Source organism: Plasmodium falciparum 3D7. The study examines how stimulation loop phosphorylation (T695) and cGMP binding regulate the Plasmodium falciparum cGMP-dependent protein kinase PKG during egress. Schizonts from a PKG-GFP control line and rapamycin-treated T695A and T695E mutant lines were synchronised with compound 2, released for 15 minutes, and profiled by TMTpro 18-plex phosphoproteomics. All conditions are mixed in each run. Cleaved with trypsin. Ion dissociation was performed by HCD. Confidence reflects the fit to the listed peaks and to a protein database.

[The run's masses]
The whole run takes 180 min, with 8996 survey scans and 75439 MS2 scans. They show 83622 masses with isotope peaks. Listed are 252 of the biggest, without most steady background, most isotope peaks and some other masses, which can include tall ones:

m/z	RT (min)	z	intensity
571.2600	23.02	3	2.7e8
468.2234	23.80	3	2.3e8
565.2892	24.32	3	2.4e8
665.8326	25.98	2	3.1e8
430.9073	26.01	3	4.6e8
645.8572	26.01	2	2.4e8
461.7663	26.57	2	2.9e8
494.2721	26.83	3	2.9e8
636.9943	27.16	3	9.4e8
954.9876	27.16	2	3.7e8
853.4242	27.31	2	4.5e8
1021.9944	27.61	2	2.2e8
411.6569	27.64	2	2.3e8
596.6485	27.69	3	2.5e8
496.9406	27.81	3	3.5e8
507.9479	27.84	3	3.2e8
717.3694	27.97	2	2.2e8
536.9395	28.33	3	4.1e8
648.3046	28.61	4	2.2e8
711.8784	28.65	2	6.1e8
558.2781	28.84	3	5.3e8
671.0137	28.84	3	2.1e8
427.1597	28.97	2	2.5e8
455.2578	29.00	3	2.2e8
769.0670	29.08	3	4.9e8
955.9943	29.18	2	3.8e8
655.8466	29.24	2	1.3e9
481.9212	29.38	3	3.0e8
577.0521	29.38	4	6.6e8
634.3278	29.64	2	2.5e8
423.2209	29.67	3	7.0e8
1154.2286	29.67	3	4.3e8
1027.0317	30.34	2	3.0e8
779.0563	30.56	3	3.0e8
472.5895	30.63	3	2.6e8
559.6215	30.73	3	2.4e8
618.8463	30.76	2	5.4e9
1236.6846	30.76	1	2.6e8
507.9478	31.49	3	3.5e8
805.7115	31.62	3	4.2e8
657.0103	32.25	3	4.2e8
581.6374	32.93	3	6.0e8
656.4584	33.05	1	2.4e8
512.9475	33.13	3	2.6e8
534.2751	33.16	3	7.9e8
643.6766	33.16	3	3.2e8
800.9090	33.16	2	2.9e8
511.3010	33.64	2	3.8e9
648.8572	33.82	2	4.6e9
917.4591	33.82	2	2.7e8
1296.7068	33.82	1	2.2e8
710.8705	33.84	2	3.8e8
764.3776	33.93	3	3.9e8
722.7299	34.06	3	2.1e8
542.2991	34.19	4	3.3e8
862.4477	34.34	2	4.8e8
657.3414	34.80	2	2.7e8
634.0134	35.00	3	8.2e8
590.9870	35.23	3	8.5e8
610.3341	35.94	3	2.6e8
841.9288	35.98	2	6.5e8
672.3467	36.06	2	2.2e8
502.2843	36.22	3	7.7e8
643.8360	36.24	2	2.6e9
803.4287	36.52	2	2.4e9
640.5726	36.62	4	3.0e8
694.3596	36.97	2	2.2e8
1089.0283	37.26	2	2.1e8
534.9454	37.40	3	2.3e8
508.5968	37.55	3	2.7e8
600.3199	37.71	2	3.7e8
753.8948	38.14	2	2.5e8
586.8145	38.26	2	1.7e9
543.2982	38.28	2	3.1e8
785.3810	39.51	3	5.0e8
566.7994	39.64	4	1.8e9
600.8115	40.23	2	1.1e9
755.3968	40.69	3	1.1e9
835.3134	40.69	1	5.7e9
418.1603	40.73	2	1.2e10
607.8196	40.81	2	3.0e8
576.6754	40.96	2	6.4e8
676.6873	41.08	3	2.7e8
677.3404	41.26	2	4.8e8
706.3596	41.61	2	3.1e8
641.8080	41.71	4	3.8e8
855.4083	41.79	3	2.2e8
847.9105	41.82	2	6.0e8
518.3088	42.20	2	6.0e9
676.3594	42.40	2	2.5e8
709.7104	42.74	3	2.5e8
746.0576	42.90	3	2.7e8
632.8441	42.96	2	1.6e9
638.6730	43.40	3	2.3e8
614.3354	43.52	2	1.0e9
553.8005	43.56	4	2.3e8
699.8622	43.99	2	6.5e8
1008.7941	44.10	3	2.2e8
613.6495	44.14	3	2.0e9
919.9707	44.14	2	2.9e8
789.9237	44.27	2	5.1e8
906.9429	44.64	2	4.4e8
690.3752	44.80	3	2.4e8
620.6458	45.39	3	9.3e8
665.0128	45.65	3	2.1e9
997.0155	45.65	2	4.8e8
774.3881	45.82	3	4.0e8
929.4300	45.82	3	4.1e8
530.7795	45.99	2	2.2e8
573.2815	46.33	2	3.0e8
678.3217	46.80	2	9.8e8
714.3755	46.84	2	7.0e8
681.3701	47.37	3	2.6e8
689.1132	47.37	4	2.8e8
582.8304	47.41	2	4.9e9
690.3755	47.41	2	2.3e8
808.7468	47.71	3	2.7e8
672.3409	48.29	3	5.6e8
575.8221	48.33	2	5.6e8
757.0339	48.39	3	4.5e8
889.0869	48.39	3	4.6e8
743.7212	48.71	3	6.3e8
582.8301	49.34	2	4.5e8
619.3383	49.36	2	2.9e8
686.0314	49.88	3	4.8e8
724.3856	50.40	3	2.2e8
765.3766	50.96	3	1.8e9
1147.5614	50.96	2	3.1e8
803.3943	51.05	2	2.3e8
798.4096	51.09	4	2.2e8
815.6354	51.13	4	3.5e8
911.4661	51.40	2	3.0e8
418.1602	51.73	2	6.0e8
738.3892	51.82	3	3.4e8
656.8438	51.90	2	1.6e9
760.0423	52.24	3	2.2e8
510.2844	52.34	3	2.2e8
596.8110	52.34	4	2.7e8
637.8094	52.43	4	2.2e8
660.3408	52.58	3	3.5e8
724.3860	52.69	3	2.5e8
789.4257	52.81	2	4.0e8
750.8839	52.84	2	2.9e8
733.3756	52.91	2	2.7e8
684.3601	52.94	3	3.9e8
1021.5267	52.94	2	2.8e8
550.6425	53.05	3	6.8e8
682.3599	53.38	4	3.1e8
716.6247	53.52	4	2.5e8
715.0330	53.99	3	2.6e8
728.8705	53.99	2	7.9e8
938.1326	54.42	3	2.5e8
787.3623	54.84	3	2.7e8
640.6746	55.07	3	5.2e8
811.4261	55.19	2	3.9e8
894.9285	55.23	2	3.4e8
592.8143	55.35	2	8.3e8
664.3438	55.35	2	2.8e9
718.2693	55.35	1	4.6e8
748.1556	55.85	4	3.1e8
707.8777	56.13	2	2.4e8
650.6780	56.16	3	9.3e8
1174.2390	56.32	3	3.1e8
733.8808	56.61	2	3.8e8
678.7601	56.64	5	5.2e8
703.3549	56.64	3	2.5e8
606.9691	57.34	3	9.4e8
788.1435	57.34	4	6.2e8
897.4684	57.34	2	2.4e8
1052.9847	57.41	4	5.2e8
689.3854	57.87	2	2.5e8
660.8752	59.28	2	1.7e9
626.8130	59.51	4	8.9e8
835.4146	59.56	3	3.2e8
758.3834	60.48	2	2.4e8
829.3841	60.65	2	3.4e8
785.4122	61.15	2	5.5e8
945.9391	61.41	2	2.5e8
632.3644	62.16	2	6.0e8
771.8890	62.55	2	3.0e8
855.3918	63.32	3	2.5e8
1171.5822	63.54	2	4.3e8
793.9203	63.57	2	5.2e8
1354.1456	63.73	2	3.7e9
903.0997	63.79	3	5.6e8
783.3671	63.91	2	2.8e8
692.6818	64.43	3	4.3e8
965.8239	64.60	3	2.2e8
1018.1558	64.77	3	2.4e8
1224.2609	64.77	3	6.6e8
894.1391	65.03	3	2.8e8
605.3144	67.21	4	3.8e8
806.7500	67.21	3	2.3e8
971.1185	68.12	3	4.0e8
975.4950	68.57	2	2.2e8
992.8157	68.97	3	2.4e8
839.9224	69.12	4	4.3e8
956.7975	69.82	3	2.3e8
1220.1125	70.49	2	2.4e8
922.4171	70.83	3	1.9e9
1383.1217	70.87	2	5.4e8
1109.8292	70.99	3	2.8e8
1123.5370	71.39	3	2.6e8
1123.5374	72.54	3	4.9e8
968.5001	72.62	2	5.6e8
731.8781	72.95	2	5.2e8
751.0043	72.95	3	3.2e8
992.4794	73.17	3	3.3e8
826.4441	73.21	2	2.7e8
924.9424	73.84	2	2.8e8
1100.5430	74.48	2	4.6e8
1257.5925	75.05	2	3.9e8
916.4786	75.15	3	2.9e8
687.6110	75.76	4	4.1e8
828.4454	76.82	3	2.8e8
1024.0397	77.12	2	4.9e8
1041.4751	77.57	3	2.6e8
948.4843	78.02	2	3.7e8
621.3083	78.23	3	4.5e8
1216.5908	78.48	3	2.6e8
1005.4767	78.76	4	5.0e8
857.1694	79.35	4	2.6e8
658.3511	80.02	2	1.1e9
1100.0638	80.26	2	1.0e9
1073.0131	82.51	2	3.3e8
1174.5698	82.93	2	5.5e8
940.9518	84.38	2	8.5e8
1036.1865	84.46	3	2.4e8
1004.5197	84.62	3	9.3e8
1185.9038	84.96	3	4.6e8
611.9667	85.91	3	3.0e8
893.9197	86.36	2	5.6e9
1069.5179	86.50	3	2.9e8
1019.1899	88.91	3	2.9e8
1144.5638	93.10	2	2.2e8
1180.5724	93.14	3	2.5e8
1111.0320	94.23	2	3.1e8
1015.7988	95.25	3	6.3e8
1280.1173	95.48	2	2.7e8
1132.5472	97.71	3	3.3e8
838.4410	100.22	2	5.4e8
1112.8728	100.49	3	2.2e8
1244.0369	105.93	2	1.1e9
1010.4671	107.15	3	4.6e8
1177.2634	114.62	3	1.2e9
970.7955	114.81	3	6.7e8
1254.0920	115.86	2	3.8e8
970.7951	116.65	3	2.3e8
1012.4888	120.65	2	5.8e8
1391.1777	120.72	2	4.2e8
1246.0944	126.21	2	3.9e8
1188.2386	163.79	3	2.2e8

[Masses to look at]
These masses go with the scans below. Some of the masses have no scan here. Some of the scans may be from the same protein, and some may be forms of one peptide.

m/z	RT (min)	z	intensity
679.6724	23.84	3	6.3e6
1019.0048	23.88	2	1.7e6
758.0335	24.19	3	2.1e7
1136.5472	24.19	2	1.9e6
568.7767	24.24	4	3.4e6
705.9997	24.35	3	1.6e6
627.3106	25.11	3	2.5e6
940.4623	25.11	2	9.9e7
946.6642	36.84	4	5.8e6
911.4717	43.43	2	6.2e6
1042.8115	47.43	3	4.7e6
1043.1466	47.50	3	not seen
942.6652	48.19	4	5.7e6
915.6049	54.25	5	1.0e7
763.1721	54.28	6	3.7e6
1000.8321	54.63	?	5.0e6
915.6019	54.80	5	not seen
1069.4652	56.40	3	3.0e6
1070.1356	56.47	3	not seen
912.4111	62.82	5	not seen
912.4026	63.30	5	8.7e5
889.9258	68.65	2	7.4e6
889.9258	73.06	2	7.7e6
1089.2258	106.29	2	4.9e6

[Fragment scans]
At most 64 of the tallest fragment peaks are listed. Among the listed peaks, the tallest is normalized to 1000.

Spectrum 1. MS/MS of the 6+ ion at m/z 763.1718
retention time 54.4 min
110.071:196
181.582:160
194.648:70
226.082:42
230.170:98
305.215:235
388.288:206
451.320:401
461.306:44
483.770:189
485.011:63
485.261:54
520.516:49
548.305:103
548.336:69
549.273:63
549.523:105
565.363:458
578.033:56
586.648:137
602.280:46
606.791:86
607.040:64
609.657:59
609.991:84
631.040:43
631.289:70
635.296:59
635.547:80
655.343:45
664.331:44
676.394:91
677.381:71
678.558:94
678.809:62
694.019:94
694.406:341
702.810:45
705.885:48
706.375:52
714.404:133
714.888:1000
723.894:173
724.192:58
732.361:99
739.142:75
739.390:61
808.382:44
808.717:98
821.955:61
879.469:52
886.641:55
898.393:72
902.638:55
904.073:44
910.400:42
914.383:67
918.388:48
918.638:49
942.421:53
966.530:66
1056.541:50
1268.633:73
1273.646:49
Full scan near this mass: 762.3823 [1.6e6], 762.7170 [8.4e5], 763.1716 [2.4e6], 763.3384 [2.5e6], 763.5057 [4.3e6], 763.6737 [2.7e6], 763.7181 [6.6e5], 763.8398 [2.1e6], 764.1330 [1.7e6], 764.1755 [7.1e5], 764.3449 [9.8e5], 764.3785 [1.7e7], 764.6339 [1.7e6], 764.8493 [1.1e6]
Candidate peptides:
* (tmtpro)-RNIYDEK(tmtpro)DDS(ph)HDDNDDGDNM(ox)ENHM(ox)NGIENK(tmtpro) (prob. 0.90)
Matched peaks:
y2: 565.363
y1: 451.320
y3: 694.406
whole tag: 305.215
imm(H): 110.071
b5++: 483.770
b9+++: 586.648
b8+++: 548.305
y3-H2O: 676.394
b17+++: 898.393
y3-NH3: 677.381
y2-NH3: 548.336
b5: 966.530
b8++: 821.955
b9++: 879.469

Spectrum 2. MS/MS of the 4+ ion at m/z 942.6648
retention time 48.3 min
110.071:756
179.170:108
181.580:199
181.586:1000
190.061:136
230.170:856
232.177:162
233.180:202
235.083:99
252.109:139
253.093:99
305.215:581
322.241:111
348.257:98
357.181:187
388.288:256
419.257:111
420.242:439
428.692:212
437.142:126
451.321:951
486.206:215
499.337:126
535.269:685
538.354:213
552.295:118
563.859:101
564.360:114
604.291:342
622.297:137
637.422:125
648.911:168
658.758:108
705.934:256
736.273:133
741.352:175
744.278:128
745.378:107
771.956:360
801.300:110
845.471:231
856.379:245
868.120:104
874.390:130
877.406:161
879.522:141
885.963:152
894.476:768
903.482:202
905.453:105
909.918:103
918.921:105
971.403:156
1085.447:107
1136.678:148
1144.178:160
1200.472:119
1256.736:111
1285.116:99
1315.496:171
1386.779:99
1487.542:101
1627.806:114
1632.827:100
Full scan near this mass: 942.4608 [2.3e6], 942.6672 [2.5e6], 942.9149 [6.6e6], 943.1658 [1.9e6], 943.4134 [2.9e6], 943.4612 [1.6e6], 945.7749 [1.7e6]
Candidate peptides:
* (tmtpro)-DDS(ph)HDDNDDGDNMENHM(ox)NGIENK(tmtpro)K(tmtpro) (prob. 0.50)
* (tmtpro)-DDS(ph)HDDNDDGDNM(ox)ENHMNGIENK(tmtpro)K(tmtpro) (prob. 0.45)
Matched peaks (first sequence):
y1: 451.321
imm(H): 110.071
b2: 535.269
whole tag: 305.215
b1: 420.242
b3-H3PO4: 604.291
y7++: 705.934
b5-H3PO4: 856.379
b6-H3PO4++: 486.206
b5-H3PO4++: 428.692
b4-H3PO4: 741.352
b9-H3PO4: 1315.496
y6++: 648.911
b6-H3PO4: 971.403
b11-H3PO4++: 744.278
y3++: 499.337
b8-H3PO4: 1200.472
y4++ iso1: 564.360
b12-H3PO4++: 801.300
b7-H3PO4: 1085.447
y4++: 563.859
b11-H3PO4: 1487.542

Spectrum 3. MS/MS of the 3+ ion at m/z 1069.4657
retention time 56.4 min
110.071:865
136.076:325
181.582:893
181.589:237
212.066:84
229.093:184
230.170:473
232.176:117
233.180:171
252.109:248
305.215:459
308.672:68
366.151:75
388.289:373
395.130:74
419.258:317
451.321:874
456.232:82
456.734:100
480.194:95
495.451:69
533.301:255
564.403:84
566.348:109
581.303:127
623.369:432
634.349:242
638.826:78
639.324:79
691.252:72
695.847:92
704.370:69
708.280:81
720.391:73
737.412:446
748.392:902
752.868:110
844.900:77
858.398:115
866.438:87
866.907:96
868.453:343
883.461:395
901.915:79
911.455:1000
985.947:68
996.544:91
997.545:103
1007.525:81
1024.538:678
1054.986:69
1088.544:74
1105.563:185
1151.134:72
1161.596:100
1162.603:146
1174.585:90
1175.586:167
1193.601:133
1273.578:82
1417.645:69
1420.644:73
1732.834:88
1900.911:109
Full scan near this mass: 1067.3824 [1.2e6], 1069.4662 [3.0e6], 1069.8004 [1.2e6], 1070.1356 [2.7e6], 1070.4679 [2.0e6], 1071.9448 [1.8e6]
Candidate peptides:
* (tmtpro)-NNTNYIHNNNNNSSS(ph)S(ph)VMNGDK(tmtpro) (prob. 0.20)
* (tmtpro)-NNTNYIHNNNNNSS(ph)SS(ph)VMNGDK(tmtpro) (prob. 0.20)
* (tmtpro)-NNTNYIHNNNNNS(ph)SSS(ph)VMNGDK(tmtpro) (prob. 0.15)
* (tmtpro)-NNTNYIHNNNNNSS(ph)S(ph)SVMNGDK(tmtpro) (prob. 0.15)
Matched peaks (first sequence):
b5: 911.455
b4: 748.392
y1: 451.321
imm(H): 110.071
b6: 1024.538
whole tag: 305.215
y4: 737.412
y3: 623.369
a5: 883.461
y5: 868.453
imm(Y): 136.076
b1: 419.258
b2: 533.301
int(HN): 252.109
b3: 634.349
int(NN): 229.093
b7++: 581.303
y2: 566.348
a6 iso1: 997.545
b7: 1161.596
int(HNNN): 480.194
a6: 996.544
int(HNN): 366.151
y4-NH3: 720.391

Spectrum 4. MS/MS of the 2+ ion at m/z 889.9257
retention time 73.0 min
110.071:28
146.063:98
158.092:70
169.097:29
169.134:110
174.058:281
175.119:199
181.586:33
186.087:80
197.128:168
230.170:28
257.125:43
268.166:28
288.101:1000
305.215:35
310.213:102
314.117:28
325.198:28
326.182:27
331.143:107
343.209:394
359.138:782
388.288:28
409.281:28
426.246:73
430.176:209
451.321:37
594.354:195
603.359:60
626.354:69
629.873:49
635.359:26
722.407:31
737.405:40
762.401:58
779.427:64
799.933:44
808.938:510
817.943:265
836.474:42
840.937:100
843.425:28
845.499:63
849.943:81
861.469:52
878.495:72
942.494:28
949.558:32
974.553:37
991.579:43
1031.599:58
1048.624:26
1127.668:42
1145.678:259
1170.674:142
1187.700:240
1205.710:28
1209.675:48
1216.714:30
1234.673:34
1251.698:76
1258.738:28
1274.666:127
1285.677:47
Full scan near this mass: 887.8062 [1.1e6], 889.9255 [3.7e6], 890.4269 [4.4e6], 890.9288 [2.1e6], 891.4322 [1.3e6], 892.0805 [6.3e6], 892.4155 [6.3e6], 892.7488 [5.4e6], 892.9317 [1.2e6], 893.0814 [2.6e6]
Candidate peptides:
* (ac)-MNAAPVIVGGM(ox)RT(ph)PAR (prob. 0.99)
Matched peaks:
b2: 288.101
b3: 359.138
y3: 343.209
b1: 174.058
b4: 430.176
y1: 175.119
int(PV): 197.128
int(PV-CO): 169.134
a3: 331.143
int(PVI): 310.213
prec-H3PO4++: 840.937
a1: 146.063
int(NA): 186.087
y12-H3PO4: 1251.698
y4-H3PO4: 426.246
y1-NH3: 158.092
y12-H3PO4++: 626.354
y12-CH4SO: 1285.677
int(NAA): 257.125
int(AP): 169.097
int(PVIV): 409.281
y3-H2O: 325.198
int(APV): 268.166
y9-H3PO4: 942.494
y8-H3PO4: 843.425
y3-NH3: 326.182

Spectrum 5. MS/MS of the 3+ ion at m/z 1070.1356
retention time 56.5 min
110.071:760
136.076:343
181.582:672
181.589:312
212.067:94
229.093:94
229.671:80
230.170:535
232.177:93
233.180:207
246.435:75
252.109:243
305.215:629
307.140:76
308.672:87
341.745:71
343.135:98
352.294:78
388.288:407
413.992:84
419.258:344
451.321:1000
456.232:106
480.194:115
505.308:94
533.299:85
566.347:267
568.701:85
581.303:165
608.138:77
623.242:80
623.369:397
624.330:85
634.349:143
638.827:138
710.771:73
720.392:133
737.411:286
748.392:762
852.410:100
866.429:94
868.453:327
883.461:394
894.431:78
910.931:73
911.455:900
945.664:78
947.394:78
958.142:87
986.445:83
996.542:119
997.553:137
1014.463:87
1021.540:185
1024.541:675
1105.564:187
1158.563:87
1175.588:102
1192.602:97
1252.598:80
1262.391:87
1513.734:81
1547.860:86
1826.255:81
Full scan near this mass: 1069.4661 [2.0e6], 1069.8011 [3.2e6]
Candidate peptides:
* (tmtpro)-NNTNYIHNNNNNSSS(ph)S(ph)VMNGDK(tmtpro) via the M+2 peak (prob. 0.20)
* (tmtpro)-NNTNYIHNNNNNSS(ph)SS(ph)VMNGDK(tmtpro) via the M+2 peak (prob. 0.20)
* (tmtpro)-NNTNYIHNNNNNS(ph)SSS(ph)VMNGDK(tmtpro) via the M+2 peak (prob. 0.15)
* (tmtpro)-NNTNYIHNNNNNSS(ph)S(ph)SVMNGDK(tmtpro) via the M+2 peak (prob. 0.15)
Matched peaks (first sequence):
y1: 451.321
b5: 911.455
b4: 748.392
imm(H): 110.071
b6: 1024.541
whole tag: 305.215
y3: 623.369
a5: 883.461
b1: 419.258
imm(Y): 136.076
y5: 868.453
y4: 737.411
y2: 566.347
int(HN): 252.109
b7++: 581.303
b3: 634.349
a6 iso1: 997.553
y4-NH3: 720.392
a6: 996.542
int(HNNN): 480.194
int(NNN): 343.135
int(NN): 229.093
a2: 505.308
b2: 533.299
b5-NH3: 894.431

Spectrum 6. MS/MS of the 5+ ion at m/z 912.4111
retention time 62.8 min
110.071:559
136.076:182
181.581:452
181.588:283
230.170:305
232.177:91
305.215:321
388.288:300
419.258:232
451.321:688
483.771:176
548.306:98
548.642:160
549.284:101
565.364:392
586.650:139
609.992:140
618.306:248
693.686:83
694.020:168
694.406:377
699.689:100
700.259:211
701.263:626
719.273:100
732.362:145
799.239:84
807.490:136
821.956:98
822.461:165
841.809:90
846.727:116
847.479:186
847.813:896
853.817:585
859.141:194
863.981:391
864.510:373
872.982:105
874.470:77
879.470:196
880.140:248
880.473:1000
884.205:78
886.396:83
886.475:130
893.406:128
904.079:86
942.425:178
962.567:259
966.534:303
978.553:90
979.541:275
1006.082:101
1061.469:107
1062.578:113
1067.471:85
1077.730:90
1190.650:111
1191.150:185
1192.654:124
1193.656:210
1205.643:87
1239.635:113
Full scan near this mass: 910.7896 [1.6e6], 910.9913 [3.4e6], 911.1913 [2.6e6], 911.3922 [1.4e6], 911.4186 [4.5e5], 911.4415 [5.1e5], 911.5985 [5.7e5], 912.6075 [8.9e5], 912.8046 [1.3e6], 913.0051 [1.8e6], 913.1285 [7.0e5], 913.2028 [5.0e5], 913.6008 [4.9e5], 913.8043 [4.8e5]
Against scan 1, this peptide measures about 15.97 Da lighter. The peaks in common include scan 1's b5++, b8++, b8+++, b9++, b9+++, y1, y2 and y3.
Candidate peptides:
* (tmtpro)-RNIYDEK(tmtpro)DDS(ph)HDDNDDGDNMENHM(ox)NGIENK(tmtpro) (prob. 0.50)
* (tmtpro)-RNIYDEK(tmtpro)DDS(ph)HDDNDDGDNM(ox)ENHMNGIENK(tmtpro) (prob. 0.40)
Matched peaks (first sequence):
y1: 451.321
imm(H): 110.071
y2: 565.364
y3: 694.406
y5: 864.510
whole tag: 305.215
b5: 966.534
b9++: 879.470
y5-NH3: 847.479
imm(Y): 136.076
b5++: 483.771
b8++ iso1: 822.461
b8+++ iso1: 548.642
b9+++: 586.650
y4: 807.490
b8++: 821.956
b8+++: 548.306
y6: 978.553

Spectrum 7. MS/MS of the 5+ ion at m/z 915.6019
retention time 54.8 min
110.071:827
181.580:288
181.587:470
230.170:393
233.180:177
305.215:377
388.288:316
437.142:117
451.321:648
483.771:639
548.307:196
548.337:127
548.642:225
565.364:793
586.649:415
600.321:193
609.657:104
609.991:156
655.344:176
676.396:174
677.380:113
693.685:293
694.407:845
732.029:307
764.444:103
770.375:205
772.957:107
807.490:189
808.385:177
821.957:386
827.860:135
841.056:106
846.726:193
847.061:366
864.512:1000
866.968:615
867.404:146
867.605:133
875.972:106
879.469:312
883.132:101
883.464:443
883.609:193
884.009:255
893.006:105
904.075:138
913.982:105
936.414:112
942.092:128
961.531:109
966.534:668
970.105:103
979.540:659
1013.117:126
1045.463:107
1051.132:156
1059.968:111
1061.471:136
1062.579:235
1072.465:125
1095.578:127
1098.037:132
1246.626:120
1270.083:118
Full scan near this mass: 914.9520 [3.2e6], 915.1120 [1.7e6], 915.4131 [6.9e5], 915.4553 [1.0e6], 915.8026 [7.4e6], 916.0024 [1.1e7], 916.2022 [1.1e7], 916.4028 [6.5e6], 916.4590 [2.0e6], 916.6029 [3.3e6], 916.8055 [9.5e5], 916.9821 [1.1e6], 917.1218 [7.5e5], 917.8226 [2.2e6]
The same neutral mass as scan 1, in a different charge state and at about the same time. Recurring here: scan 1's b5++, b8++, b8+++, b9++, b9+++, y1, y2 and y3.
Candidate peptides:
* (tmtpro)-RNIYDEK(tmtpro)DDS(ph)HDDNDDGDNM(ox)ENHM(ox)NGIENK(tmtpro) (prob. 0.90)
Matched peaks:
y5: 864.512
y3: 694.407
imm(H): 110.071
y2: 565.364
b5: 966.534
y1: 451.321
b5++: 483.771
b9+++: 586.649
b8++: 821.957
whole tag: 305.215
b9++: 879.469
b8+++ iso1: 548.642
b8+++: 548.307
y4: 807.490
y3-H2O: 676.396
y2-NH3: 548.337
b6: 1095.578
y3-NH3: 677.380
y6-NH3: 961.531
b10-H3PO4++: 913.982
b7++: 764.444

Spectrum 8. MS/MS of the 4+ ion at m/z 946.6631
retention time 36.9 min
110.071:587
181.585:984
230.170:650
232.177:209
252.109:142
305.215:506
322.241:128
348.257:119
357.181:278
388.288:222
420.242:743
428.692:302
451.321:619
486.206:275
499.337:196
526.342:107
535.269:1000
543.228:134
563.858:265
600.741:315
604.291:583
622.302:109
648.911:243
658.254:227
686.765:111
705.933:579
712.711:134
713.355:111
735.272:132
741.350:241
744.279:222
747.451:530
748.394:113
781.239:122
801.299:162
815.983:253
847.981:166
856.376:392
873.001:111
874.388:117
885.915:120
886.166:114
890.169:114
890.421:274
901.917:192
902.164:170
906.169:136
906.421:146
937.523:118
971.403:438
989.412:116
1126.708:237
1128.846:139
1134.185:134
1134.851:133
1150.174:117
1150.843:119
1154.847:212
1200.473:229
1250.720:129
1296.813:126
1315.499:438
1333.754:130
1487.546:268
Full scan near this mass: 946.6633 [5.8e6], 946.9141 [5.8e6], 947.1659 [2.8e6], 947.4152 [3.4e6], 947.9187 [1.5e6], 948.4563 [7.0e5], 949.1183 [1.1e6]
Candidate peptides:
* (tmtpro)-DDS(ph)HDDNDDGDNM(ox)ENHM(ox)NGIENK(tmtpro)K(tmtpro) (prob. 0.99)
Matched peaks:
b2: 535.269
b1: 420.242
y1: 451.321
imm(H): 110.071
b3-H3PO4: 604.291
y7++: 705.933
whole tag: 305.215
b6-H3PO4: 971.403
b9-H3PO4: 1315.499
b5-H3PO4: 856.376
b8-H3PO4++: 600.741
b5-H3PO4++: 428.692
b6-H3PO4++: 486.206
b11-H3PO4: 1487.546
y4++: 563.858
y9-CH4SO++: 815.983
y6++: 648.911
b4-H3PO4: 741.350
y4: 1126.708
b8-H3PO4: 1200.473
b9-H3PO4++: 658.254
b11-H3PO4++: 744.279
y3++: 499.337
y9++: 847.981
b12-H3PO4++: 801.299
int(NH): 252.109
b7-H3PO4++: 543.228
y6: 1296.813
b10-H3PO4++: 686.765

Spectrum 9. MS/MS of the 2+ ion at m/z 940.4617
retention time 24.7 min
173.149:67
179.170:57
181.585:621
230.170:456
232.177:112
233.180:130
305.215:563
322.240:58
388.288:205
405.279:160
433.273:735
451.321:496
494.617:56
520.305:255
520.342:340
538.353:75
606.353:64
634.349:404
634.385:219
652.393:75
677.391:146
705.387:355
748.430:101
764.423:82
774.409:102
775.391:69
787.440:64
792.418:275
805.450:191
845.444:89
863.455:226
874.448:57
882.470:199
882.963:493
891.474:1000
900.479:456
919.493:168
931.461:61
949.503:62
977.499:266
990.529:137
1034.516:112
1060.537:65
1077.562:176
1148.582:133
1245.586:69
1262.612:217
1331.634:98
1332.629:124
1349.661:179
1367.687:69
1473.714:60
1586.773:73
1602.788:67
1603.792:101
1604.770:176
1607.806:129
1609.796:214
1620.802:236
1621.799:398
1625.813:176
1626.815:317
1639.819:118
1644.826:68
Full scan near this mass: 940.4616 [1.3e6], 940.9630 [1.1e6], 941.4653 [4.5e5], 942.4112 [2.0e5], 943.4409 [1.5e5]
Candidate peptides:
* (tmtpro)-QSNASANGNNS(ph)K(tmtpro) (prob. 0.99)
Matched peaks:
prec-H3PO4++: 891.474
b1: 433.273
whole tag: 305.215
y1: 451.321
b3: 634.349
b4: 705.387
y2-H3PO4: 520.342
b5: 792.418
b7: 977.499
b2: 520.305
b6: 863.455
y3-H3PO4: 634.385
b10: 1262.612
y5-H3PO4: 805.450
y8-H3PO4: 1077.562
y6-H3PO4: 919.493
a1: 405.279
a4: 677.391
y7-H3PO4: 990.529
b11-H3PO4 iso1: 1332.629
b8: 1034.516
b5-H2O: 774.409
y4-H3PO4: 748.430
b11-H3PO4: 1331.634
b6-H2O: 845.444
a5: 764.423
b10-NH3: 1245.586
b5-NH3: 775.391
a3: 606.353
a7: 949.503
prec-H2O++: 931.461

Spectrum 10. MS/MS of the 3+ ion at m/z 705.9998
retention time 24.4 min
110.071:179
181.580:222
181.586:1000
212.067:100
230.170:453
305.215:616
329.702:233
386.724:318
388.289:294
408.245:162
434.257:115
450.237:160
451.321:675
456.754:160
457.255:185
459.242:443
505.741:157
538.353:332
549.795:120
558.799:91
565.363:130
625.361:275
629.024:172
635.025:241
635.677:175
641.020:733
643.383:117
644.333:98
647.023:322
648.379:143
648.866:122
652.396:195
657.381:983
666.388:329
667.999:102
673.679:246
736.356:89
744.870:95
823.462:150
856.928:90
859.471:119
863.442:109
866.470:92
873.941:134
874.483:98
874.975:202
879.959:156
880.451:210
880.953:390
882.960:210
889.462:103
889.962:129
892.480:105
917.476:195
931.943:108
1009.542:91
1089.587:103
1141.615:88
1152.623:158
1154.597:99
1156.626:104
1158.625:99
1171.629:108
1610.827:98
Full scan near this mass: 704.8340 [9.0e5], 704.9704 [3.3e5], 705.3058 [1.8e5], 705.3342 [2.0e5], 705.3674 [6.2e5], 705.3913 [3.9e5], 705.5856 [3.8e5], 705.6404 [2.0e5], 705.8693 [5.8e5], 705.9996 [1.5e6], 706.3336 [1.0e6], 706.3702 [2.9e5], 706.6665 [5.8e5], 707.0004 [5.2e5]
Candidate peptides:
* (tmtpro)-RQS(ph)NAS(ph)ANGNNSK(tmtpro) (prob. 0.90)
Matched peaks:
y1: 451.321
whole tag: 305.215
y2: 538.353
b4-H3PO4++: 386.724
b3-H3PO4++: 329.702
y3: 652.396
b6-H3PO4++: 505.741
y5: 823.462

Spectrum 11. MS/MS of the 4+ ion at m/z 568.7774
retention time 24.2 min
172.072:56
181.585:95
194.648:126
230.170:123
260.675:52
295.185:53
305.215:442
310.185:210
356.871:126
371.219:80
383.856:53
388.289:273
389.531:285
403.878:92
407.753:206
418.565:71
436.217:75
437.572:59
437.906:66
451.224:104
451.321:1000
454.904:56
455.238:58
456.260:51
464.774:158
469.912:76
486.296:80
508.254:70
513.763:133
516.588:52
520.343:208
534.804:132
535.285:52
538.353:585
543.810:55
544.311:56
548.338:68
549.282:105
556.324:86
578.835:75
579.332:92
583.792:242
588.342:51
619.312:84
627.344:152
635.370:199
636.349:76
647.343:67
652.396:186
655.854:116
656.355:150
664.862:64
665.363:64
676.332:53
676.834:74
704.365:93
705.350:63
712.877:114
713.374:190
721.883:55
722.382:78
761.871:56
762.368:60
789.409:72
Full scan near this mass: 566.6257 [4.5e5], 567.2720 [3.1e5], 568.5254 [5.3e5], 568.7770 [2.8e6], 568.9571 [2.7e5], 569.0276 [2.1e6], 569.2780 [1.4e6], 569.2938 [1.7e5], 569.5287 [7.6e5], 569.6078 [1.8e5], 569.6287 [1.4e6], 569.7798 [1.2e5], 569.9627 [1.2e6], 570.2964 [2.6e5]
Relative to scan 10, the neutral mass is about 156.10 Da heavier. Shared peaks include scan 10's y1, y2 and y3.
Candidate peptides:
* (tmtpro)-RRQS(ph)NAS(ph)ANGNNSK(tmtpro) (prob. 0.95)
Matched peaks:
y1: 451.321
y2: 538.353
whole tag: 305.215
b7-H3PO4++: 583.792
y2-H2O: 520.343
b4-H3PO4++: 407.753
y3-NH3: 635.370
y3: 652.396
b5-H3PO4++: 464.774
b5++: 513.763
b6++: 549.282
b8-H3PO4++: 619.312
b9-H3PO4++ iso1: 676.834
b11-H3PO4++ iso1: 762.368
b11-H3PO4++: 761.871
b9-H3PO4++: 676.332
y2-H2O++: 260.675

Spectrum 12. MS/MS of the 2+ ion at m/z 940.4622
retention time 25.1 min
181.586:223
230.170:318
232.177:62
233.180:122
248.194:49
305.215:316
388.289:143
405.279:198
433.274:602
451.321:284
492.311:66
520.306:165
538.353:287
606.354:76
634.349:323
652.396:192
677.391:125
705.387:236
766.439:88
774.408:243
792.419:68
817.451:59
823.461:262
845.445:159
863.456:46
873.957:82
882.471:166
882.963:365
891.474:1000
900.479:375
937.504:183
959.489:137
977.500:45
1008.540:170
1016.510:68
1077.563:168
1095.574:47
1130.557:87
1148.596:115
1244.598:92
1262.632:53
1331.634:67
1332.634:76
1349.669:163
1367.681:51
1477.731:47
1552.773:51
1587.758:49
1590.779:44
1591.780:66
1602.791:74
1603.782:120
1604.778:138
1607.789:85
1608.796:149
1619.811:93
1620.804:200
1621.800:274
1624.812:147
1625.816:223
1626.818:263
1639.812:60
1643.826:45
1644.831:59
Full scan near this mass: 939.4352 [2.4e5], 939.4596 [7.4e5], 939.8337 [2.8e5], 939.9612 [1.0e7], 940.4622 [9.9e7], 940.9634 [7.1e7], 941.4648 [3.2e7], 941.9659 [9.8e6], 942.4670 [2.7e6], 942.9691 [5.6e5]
The same precursor as scan 9 and at about the same time. A modification may sit on another residue here, which would move the fragments between the two sites. The peaks in common include that scan's b1, b2, b3, b4 and y1.
Candidate peptides:
* (tmtpro)-QSNAS(ph)ANGNNSK(tmtpro) (prob. 0.99)
Matched peaks:
prec-H3PO4++: 891.474
b1: 433.274
b3: 634.349
whole tag: 305.215
y2: 538.353
y1: 451.321
y5: 823.461
b5-H3PO4: 774.408
b4: 705.387
a1: 405.279
y3: 652.396
y6: 937.504
y7: 1008.540
y8-H3PO4: 1077.563
b2: 520.306
y11-H3PO4: 1349.669
b6-H3PO4: 845.445
b7-H3PO4: 959.489
a4: 677.391
y9-H3PO4: 1148.596
b10-H3PO4: 1244.598
y4: 766.439
b9-H3PO4: 1130.557
b11-H3PO4 iso1: 1332.634
a3: 606.354
b8-H3PO4: 1016.510
b11-H3PO4: 1331.634
a2: 492.311
y10-H3PO4: 1262.632

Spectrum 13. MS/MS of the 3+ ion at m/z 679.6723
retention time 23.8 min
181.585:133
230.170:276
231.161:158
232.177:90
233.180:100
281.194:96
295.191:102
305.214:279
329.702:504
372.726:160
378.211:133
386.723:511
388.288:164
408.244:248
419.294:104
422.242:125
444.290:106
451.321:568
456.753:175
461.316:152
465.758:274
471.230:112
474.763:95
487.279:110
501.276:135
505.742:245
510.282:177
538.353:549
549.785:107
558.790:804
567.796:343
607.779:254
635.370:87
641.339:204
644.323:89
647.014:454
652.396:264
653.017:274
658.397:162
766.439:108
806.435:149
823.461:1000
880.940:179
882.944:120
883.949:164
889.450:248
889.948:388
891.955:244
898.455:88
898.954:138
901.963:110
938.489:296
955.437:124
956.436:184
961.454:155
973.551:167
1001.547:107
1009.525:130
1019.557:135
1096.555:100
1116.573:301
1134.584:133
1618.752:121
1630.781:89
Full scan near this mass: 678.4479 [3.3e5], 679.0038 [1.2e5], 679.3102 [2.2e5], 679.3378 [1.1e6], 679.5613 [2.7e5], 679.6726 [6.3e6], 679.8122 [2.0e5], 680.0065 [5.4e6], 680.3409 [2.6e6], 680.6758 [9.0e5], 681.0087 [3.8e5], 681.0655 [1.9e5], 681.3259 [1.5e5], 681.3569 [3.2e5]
Against scan 10, this peptide measures about 78.98 Da lighter. The peaks in common include scan 10's y1, y2, y3 and y5.
Candidate peptides:
* (tmtpro)-RQS(ph)NASAN(deam)GNNSK(tmtpro) (prob. 0.90)
Matched peaks:
y5: 823.461
b8-H3PO4++: 558.790
y1: 451.321
y2: 538.353
b4-H3PO4++: 386.723
b3-H3PO4++: 329.702
prec-H3PO4+++: 647.014
b8-H3PO4: 1116.573
y6: 938.489
whole tag: 305.214
b6-H3PO4++: 465.758
y3: 652.396
b8++: 607.779
b6-H2O++: 505.742
b3-H3PO4: 658.397
b1++: 231.161
b1: 461.316
y5-NH3: 806.435
b7-H3PO4++: 501.276
y7: 1009.525
b5-H3PO4++: 422.242
b5++: 471.230
y4: 766.439
b7-H3PO4: 1001.547
b2++: 295.191
y8: 1096.555
b10-H3PO4++: 644.323
y3-NH3: 635.370

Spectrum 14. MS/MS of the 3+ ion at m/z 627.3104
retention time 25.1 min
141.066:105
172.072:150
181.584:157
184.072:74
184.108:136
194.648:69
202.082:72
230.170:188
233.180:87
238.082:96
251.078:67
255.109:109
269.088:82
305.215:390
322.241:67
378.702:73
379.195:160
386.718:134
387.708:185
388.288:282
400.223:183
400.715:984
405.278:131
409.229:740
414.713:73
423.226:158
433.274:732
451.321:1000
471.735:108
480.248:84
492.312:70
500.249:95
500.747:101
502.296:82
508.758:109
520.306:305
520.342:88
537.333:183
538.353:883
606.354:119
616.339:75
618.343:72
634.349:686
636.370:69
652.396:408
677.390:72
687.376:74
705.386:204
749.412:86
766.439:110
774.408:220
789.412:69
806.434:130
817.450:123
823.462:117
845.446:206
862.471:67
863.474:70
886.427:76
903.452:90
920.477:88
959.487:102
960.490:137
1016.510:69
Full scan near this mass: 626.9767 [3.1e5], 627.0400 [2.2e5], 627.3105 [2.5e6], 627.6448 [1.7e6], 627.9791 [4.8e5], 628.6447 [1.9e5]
Same neutral mass as scan 12, in a different charge state and at about the same time. Shared peaks include scan 12's b2, b3, b4, y1, y2, y3, y4 and y5.
Candidate peptides:
* (tmtpro)-QSNAS(ph)ANGNNSK(tmtpro) (prob. 0.99)
Matched peaks:
y1: 451.321
y2: 538.353
b1: 433.274
b3: 634.349
y3: 652.396
whole tag: 305.215
b2: 520.306
b5-H3PO4: 774.408
b6-H3PO4: 845.446
b4: 705.386
int(NG): 172.072
a1: 405.278
y5-NH3: 806.434
a3: 606.354
y5: 823.462
y4: 766.439
b7-H3PO4: 959.487
y2-H2O: 520.342
y6-NH3: 920.477
y4-NH3: 749.412
b2-H2O: 502.296
b3-H2O: 616.339
int(SN-H2O): 184.072
b4-H2O: 687.376
a4: 677.390
int(SN): 202.082
a2: 492.312
b8-H3PO4: 1016.510

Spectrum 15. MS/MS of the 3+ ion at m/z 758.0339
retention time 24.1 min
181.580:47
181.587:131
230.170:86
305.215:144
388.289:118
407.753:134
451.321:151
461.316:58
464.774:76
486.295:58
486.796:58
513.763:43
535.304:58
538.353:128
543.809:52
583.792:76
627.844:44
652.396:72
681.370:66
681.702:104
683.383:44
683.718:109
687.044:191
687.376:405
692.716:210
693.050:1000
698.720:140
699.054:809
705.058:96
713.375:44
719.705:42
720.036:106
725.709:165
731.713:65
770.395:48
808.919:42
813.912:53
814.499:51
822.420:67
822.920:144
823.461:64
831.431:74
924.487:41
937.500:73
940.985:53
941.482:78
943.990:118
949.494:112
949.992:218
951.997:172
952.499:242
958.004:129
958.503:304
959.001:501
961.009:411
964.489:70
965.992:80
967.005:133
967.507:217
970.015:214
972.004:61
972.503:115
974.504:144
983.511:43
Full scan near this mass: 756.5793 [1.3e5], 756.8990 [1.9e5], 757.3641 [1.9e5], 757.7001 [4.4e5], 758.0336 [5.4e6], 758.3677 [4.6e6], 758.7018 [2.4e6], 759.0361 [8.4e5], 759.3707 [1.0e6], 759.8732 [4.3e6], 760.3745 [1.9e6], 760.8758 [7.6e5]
Same neutral mass as scan 11, in a different charge state and at about the same time. Recurring here: scan 11's b5++, y1, y2 and y3.
Candidate peptides:
* (tmtpro)-RRQS(ph)NAS(ph)ANGNNSK(tmtpro) (prob. 0.90)
Matched peaks:
y1: 451.321
whole tag: 305.215
b4-H3PO4++: 407.753
y2: 538.353
b5-H3PO4++: 464.774
b7-H3PO4++: 583.792
y6: 937.500
y3: 652.396
y5: 823.461
b1: 461.316
b4-H3PO4: 814.499
b5++: 513.763

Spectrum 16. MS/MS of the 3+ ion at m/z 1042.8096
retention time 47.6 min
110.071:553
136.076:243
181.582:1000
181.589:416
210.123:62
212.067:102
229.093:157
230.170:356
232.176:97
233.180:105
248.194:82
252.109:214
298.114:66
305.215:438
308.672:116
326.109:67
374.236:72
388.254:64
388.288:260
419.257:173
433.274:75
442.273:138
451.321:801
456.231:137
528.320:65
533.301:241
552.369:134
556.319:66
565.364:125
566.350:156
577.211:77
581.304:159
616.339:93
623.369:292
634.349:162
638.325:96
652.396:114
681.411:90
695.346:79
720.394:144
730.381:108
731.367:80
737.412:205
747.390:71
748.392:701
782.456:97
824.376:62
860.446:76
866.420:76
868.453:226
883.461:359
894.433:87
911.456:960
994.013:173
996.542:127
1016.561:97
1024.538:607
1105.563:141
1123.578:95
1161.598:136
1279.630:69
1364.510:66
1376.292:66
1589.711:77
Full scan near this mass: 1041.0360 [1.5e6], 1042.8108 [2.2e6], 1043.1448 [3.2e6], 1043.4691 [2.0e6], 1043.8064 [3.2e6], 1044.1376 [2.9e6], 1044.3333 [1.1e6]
Candidate peptides:
* (tmtpro)-NNTNYIHNNNNNSSSS(ph)VMNGDK(tmtpro) (prob. 0.45)
* (tmtpro)-NNTNYIHNNNNNSSS(ph)SVMNGDK(tmtpro) (prob. 0.30)
* (tmtpro)-NNTNYIHNNNNNSS(ph)SSVMNGDK(tmtpro) (prob. 0.15)
* (tmtpro)-NNTNYIHNNNNNS(ph)SSSVMNGDK(tmtpro) (prob. 0.10)
Matched peaks (first sequence):
b5: 911.456
y1: 451.321
b4: 748.392
b6: 1024.538
imm(H): 110.071
whole tag: 305.215
a5: 883.461
y3: 623.369
imm(Y): 136.076
b2: 533.301
y5: 868.453
int(HN): 252.109
y4: 737.412
b1: 419.257
b3: 634.349
b7++: 581.304
int(NN): 229.093
y2: 566.350
a4: 720.394
b7: 1161.598
a6: 996.542
b4-H2O: 730.381
b8++: 638.325
y8-H3PO4: 1123.578
b3-H2O: 616.339
b5-NH3: 894.433
b4-NH3: 731.367
b9++: 695.346

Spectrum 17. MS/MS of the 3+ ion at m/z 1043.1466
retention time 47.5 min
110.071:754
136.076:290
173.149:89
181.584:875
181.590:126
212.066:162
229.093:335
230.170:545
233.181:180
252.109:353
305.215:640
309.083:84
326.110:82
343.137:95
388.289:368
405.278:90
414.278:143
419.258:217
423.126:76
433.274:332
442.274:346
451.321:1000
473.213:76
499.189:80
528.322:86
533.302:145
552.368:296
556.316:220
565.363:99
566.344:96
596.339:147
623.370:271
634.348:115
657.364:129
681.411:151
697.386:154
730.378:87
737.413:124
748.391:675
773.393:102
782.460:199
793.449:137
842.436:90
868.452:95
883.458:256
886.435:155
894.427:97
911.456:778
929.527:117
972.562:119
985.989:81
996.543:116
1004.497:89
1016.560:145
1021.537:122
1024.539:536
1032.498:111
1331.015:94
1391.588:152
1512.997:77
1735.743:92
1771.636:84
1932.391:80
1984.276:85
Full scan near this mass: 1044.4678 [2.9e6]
Candidate peptides:
* (tmtpro)-NNTNYIHNNNNNSSSS(ph)VMNGDK(tmtpro) via the M+1 peak (prob. 0.30)
* (tmtpro)-NNTNYIHNNNNNSSS(ph)SVMNGDK(tmtpro) via the M+1 peak (prob. 0.25)
* (tmtpro)-NNTNYIHNNNNNSS(ph)SSVMNGDK(tmtpro) via the M+1 peak (prob. 0.20)
* (tmtpro)-NNTNYIHNNNNNS(ph)SSSVMNGDK(tmtpro) via the M+1 peak (prob. 0.20)
Matched peaks (first sequence):
y1: 451.321
b5: 911.456
imm(H): 110.071
b4: 748.391
whole tag: 305.215
b6: 1024.539
imm(Y): 136.076
y3: 623.370
a5: 883.458
b1: 419.258
b2: 533.302
y4: 737.413
a6: 996.543
b3: 634.348
b5-NH3: 894.427
y2: 566.344
int(NNN): 343.137
y5: 868.452
b4-H2O: 730.378

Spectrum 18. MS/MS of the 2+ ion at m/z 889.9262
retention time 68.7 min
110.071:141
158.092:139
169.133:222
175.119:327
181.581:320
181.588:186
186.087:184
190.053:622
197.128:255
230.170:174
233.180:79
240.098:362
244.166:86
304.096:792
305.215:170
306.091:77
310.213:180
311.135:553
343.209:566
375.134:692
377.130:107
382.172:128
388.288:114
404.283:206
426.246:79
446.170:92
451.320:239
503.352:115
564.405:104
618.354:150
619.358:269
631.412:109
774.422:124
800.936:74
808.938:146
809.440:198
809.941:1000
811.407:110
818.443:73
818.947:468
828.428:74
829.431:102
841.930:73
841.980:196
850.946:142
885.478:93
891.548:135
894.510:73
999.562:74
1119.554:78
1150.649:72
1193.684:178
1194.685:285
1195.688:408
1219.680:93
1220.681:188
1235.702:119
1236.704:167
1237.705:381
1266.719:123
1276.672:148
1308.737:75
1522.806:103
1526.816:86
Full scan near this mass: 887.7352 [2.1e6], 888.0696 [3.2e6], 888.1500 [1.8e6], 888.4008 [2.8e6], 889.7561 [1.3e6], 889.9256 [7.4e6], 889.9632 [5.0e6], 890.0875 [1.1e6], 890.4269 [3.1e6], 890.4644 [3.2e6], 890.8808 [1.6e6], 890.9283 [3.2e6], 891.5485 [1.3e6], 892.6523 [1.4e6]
Candidate peptides:
* (ac)-M(ox)NAAPVIVGGMRT(ph)PAR (prob. 0.90)
Matched peaks:
b2: 304.096
b3: 375.134
b1: 190.053
y3: 343.209
b3-CH4SO: 311.135
b2-CH4SO: 240.098
y1: 175.119
int(PVI): 310.213
y12-H3PO4 iso1: 1236.704
y12-H3PO4++: 618.354
y1-NH3: 158.092
b4-CH4SO: 382.172
y12-H3PO4: 1235.702
b4: 446.170
y4-H3PO4: 426.246
y10-H2O: 1119.554

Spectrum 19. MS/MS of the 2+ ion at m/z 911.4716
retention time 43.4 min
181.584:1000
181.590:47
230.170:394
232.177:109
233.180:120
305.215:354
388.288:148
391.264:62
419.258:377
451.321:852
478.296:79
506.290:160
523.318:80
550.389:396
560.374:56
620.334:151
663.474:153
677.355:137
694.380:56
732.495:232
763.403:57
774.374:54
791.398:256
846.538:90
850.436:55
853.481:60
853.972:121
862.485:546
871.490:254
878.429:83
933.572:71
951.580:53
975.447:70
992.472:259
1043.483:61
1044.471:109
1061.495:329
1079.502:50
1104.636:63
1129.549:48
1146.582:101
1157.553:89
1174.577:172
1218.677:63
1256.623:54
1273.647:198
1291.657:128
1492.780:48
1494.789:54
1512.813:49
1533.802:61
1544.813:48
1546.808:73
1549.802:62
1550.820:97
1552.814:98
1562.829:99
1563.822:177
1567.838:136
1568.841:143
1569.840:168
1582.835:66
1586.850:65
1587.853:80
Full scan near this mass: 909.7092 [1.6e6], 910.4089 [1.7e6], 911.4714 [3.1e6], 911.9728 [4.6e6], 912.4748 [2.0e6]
Candidate peptides:
* (tmtpro)-NSNGNSNS(ph)IVK(tmtpro) (prob. 0.99)
Matched peaks:
y1: 451.321
prec-H3PO4++: 862.485
y2: 550.389
b1: 419.258
whole tag: 305.215
b8-H3PO4: 1061.495
b7: 992.472
b5: 791.398
y4-H3PO4: 732.495
b10-H3PO4: 1273.647
b9-H3PO4: 1174.577
b2: 506.290
y3: 663.474
b3: 620.334
b4: 677.355
y5-H3PO4: 846.538
b6: 878.429
a2: 478.296
y6-H3PO4: 933.572
b7-NH3: 975.447
y9-H3PO4: 1218.677
y8-H3PO4: 1104.636
a1: 391.264
a5: 763.403
a6: 850.436
b5-NH3: 774.374

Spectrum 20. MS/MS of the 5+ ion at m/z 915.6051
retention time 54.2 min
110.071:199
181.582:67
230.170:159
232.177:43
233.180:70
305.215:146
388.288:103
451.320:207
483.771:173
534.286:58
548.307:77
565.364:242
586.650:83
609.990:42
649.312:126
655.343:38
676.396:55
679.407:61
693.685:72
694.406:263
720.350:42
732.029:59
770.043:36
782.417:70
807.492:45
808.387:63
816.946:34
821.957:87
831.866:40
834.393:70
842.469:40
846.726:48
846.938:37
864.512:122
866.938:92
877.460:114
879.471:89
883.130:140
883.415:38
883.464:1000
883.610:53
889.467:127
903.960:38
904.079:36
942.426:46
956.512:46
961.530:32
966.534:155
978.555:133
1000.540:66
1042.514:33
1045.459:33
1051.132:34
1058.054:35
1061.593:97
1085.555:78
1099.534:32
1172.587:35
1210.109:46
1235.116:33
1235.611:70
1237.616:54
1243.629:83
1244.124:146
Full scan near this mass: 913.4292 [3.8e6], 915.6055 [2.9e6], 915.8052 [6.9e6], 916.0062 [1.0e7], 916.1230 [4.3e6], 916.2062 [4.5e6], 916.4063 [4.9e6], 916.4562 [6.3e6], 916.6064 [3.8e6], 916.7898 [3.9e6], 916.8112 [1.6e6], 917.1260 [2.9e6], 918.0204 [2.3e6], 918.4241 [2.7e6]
The same neutral mass as scan 1, in a different charge state and at about the same time. Shared peaks include that scan's b5++, b8++, b8+++, b9++, b9+++, y1, y2 and y3.
Candidate peptides:
* (tmtpro)-RNIYDEK(tmtpro)DDS(ph)HDDNDDGDNM(ox)ENHM(ox)NGIENK(tmtpro) (prob. 0.90)
Matched peaks:
y3: 694.406
y2: 565.364
y1: 451.320
imm(H): 110.071
b5++: 483.771
b5: 966.534
whole tag: 305.215
y6: 978.555
y5: 864.512
y7-CH4SO: 1061.593
b9++: 879.471
b8++: 821.957
b9+++: 586.650
b8+++: 548.307
y3-H2O: 676.396
y4: 807.492
y6-NH3: 961.530

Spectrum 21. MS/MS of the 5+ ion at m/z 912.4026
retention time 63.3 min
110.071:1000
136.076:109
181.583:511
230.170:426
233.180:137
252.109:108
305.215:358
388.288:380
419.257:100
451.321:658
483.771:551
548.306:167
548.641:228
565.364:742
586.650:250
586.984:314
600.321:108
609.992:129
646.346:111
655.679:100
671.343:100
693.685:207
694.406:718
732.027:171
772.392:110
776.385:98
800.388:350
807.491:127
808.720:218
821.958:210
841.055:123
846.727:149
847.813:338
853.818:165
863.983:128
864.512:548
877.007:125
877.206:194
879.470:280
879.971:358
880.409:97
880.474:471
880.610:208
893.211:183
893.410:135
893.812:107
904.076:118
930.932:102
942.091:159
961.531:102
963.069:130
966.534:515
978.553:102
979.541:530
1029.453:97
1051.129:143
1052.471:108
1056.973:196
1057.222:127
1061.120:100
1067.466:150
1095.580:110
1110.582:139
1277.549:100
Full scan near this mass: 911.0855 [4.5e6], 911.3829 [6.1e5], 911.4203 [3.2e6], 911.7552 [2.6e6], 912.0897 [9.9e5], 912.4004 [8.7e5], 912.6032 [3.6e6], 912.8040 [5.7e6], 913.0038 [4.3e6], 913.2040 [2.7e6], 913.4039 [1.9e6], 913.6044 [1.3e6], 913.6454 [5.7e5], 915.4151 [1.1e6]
Candidate peptides:
* (tmtpro)-RNIYDEK(tmtpro)DDS(ph)HDDNDDGDNM(ox)ENHMNGIENK(tmtpro) (prob. 0.50)
* (tmtpro)-RNIYDEK(tmtpro)DDS(ph)HDDNDDGDNMENHM(ox)NGIENK(tmtpro) (prob. 0.40)
Matched peaks (first sequence):
imm(H): 110.071
y2: 565.364
y3: 694.406
y1: 451.321
b5++: 483.771
y5: 864.512
b5: 966.534
b9++ iso2: 880.474
b9++ iso1: 879.971
whole tag: 305.215
b9+++ iso1: 586.984
b9++: 879.470
b9+++: 586.650
b8+++ iso1: 548.641
b8++: 821.958
b8+++: 548.306
y4: 807.491
b6: 1095.580
imm(Y): 136.076
int(NH): 252.109
y6: 978.553
y6-NH3: 961.531

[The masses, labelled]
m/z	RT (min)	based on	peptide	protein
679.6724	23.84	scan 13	(tmtpro)-RQS(ph)NASAN(deam)GNNSK(tmtpro)	Protein transport protein Sec61 subunit beta (C0H4W6)
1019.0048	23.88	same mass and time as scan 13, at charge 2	(tmtpro)-RQS(ph)NASAN(deam)GNNSK(tmtpro)	Protein transport protein Sec61 subunit beta (C0H4W6)
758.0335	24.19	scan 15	(tmtpro)-RRQS(ph)NAS(ph)ANGNNSK(tmtpro)	Protein transport protein Sec61 subunit beta (C0H4W6)
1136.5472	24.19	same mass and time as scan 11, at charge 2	(tmtpro)-RRQS(ph)NAS(ph)ANGNNSK(tmtpro)	Protein transport protein Sec61 subunit beta (C0H4W6)
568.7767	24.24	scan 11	(tmtpro)-RRQS(ph)NAS(ph)ANGNNSK(tmtpro)	Protein transport protein Sec61 subunit beta (C0H4W6)
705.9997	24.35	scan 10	(tmtpro)-RQS(ph)NAS(ph)ANGNNSK(tmtpro)	Protein transport protein Sec61 subunit beta (C0H4W6)
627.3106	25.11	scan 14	(tmtpro)-QSNAS(ph)ANGNNSK(tmtpro)	Protein transport protein Sec61 subunit beta (C0H4W6)
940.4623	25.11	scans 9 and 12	(tmtpro)-QSNASANGNNS(ph)K(tmtpro)	Protein transport protein Sec61 subunit beta (C0H4W6)
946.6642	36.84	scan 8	(tmtpro)-DDS(ph)HDDNDDGDNM(ox)ENHM(ox)NGIENK(tmtpro)K(tmtpro)	U5 small nuclear ribonucleoprotein component, putative (Q8IJZ9)
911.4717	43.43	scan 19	(tmtpro)-NSNGNSNS(ph)IVK(tmtpro)	Protein transport protein Sec61 subunit beta (C0H4W6)
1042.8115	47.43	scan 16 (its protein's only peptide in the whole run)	(tmtpro)-NNTNYIHNNNNNSSSS(ph)VMNGDK(tmtpro) (site uncertain)	Uncharacterized protein (C0H5E0) (rests on one peptide)
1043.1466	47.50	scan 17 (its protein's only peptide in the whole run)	(tmtpro)-NNTNYIHNNNNNSSSS(ph)VMNGDK(tmtpro) via the M+1 peak (site uncertain)	Uncharacterized protein (C0H5E0) (rests on one peptide)
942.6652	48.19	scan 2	(tmtpro)-DDS(ph)HDDNDDGDNMENHM(ox)NGIENK(tmtpro)K(tmtpro) (site uncertain)	U5 small nuclear ribonucleoprotein component, putative (Q8IJZ9)
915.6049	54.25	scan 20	(tmtpro)-RNIYDEK(tmtpro)DDS(ph)HDDNDDGDNM(ox)ENHM(ox)NGIENK(tmtpro)	U5 small nuclear ribonucleoprotein component, putative (Q8IJZ9)
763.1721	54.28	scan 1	(tmtpro)-RNIYDEK(tmtpro)DDS(ph)HDDNDDGDNM(ox)ENHM(ox)NGIENK(tmtpro)	U5 small nuclear ribonucleoprotein component, putative (Q8IJZ9)
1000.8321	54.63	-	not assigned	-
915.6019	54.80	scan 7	(tmtpro)-RNIYDEK(tmtpro)DDS(ph)HDDNDDGDNM(ox)ENHM(ox)NGIENK(tmtpro)	U5 small nuclear ribonucleoprotein component, putative (Q8IJZ9)
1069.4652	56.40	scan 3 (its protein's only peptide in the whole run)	(tmtpro)-NNTNYIHNNNNNSSS(ph)S(ph)VMNGDK(tmtpro) (only a guess)	Uncharacterized protein (C0H5E0), if the peptide is right (rests on one peptide)
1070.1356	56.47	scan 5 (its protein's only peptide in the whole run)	(tmtpro)-NNTNYIHNNNNNSSS(ph)S(ph)VMNGDK(tmtpro) via the M+2 peak (only a guess)	Uncharacterized protein (C0H5E0), if the peptide is right (rests on one peptide)
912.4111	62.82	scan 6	(tmtpro)-RNIYDEK(tmtpro)DDS(ph)HDDNDDGDNMENHM(ox)NGIENK(tmtpro) (site uncertain)	U5 small nuclear ribonucleoprotein component, putative (Q8IJZ9)
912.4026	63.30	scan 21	(tmtpro)-RNIYDEK(tmtpro)DDS(ph)HDDNDDGDNM(ox)ENHMNGIENK(tmtpro) (site uncertain)	U5 small nuclear ribonucleoprotein component, putative (Q8IJZ9)
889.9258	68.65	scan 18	(ac)-M(ox)NAAPVIVGGMRT(ph)PAR	Protein transport protein Sec61 subunit beta (C0H4W6)
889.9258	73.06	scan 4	(ac)-MNAAPVIVGGM(ox)RT(ph)PAR	Protein transport protein Sec61 subunit beta (C0H4W6)
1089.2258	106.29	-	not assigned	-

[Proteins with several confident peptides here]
- Scans 1, 2, 6, 7, 8, 20 and 21: 2 peptides of U5 small nuclear ribonucleoprotein component, putative (PF3D7_1003800, Q8IJZ9). These scans cover residues 916-946 of its 1235 residues.
- Scans 4, 9, 10, 11, 12, 13, 14, 15, 18 and 19: 5 peptides of Protein transport protein Sec61 subunit beta (PF3D7_0821800, C0H4W6). These scans cover residues 1-30 and 34-44 of its 80 residues.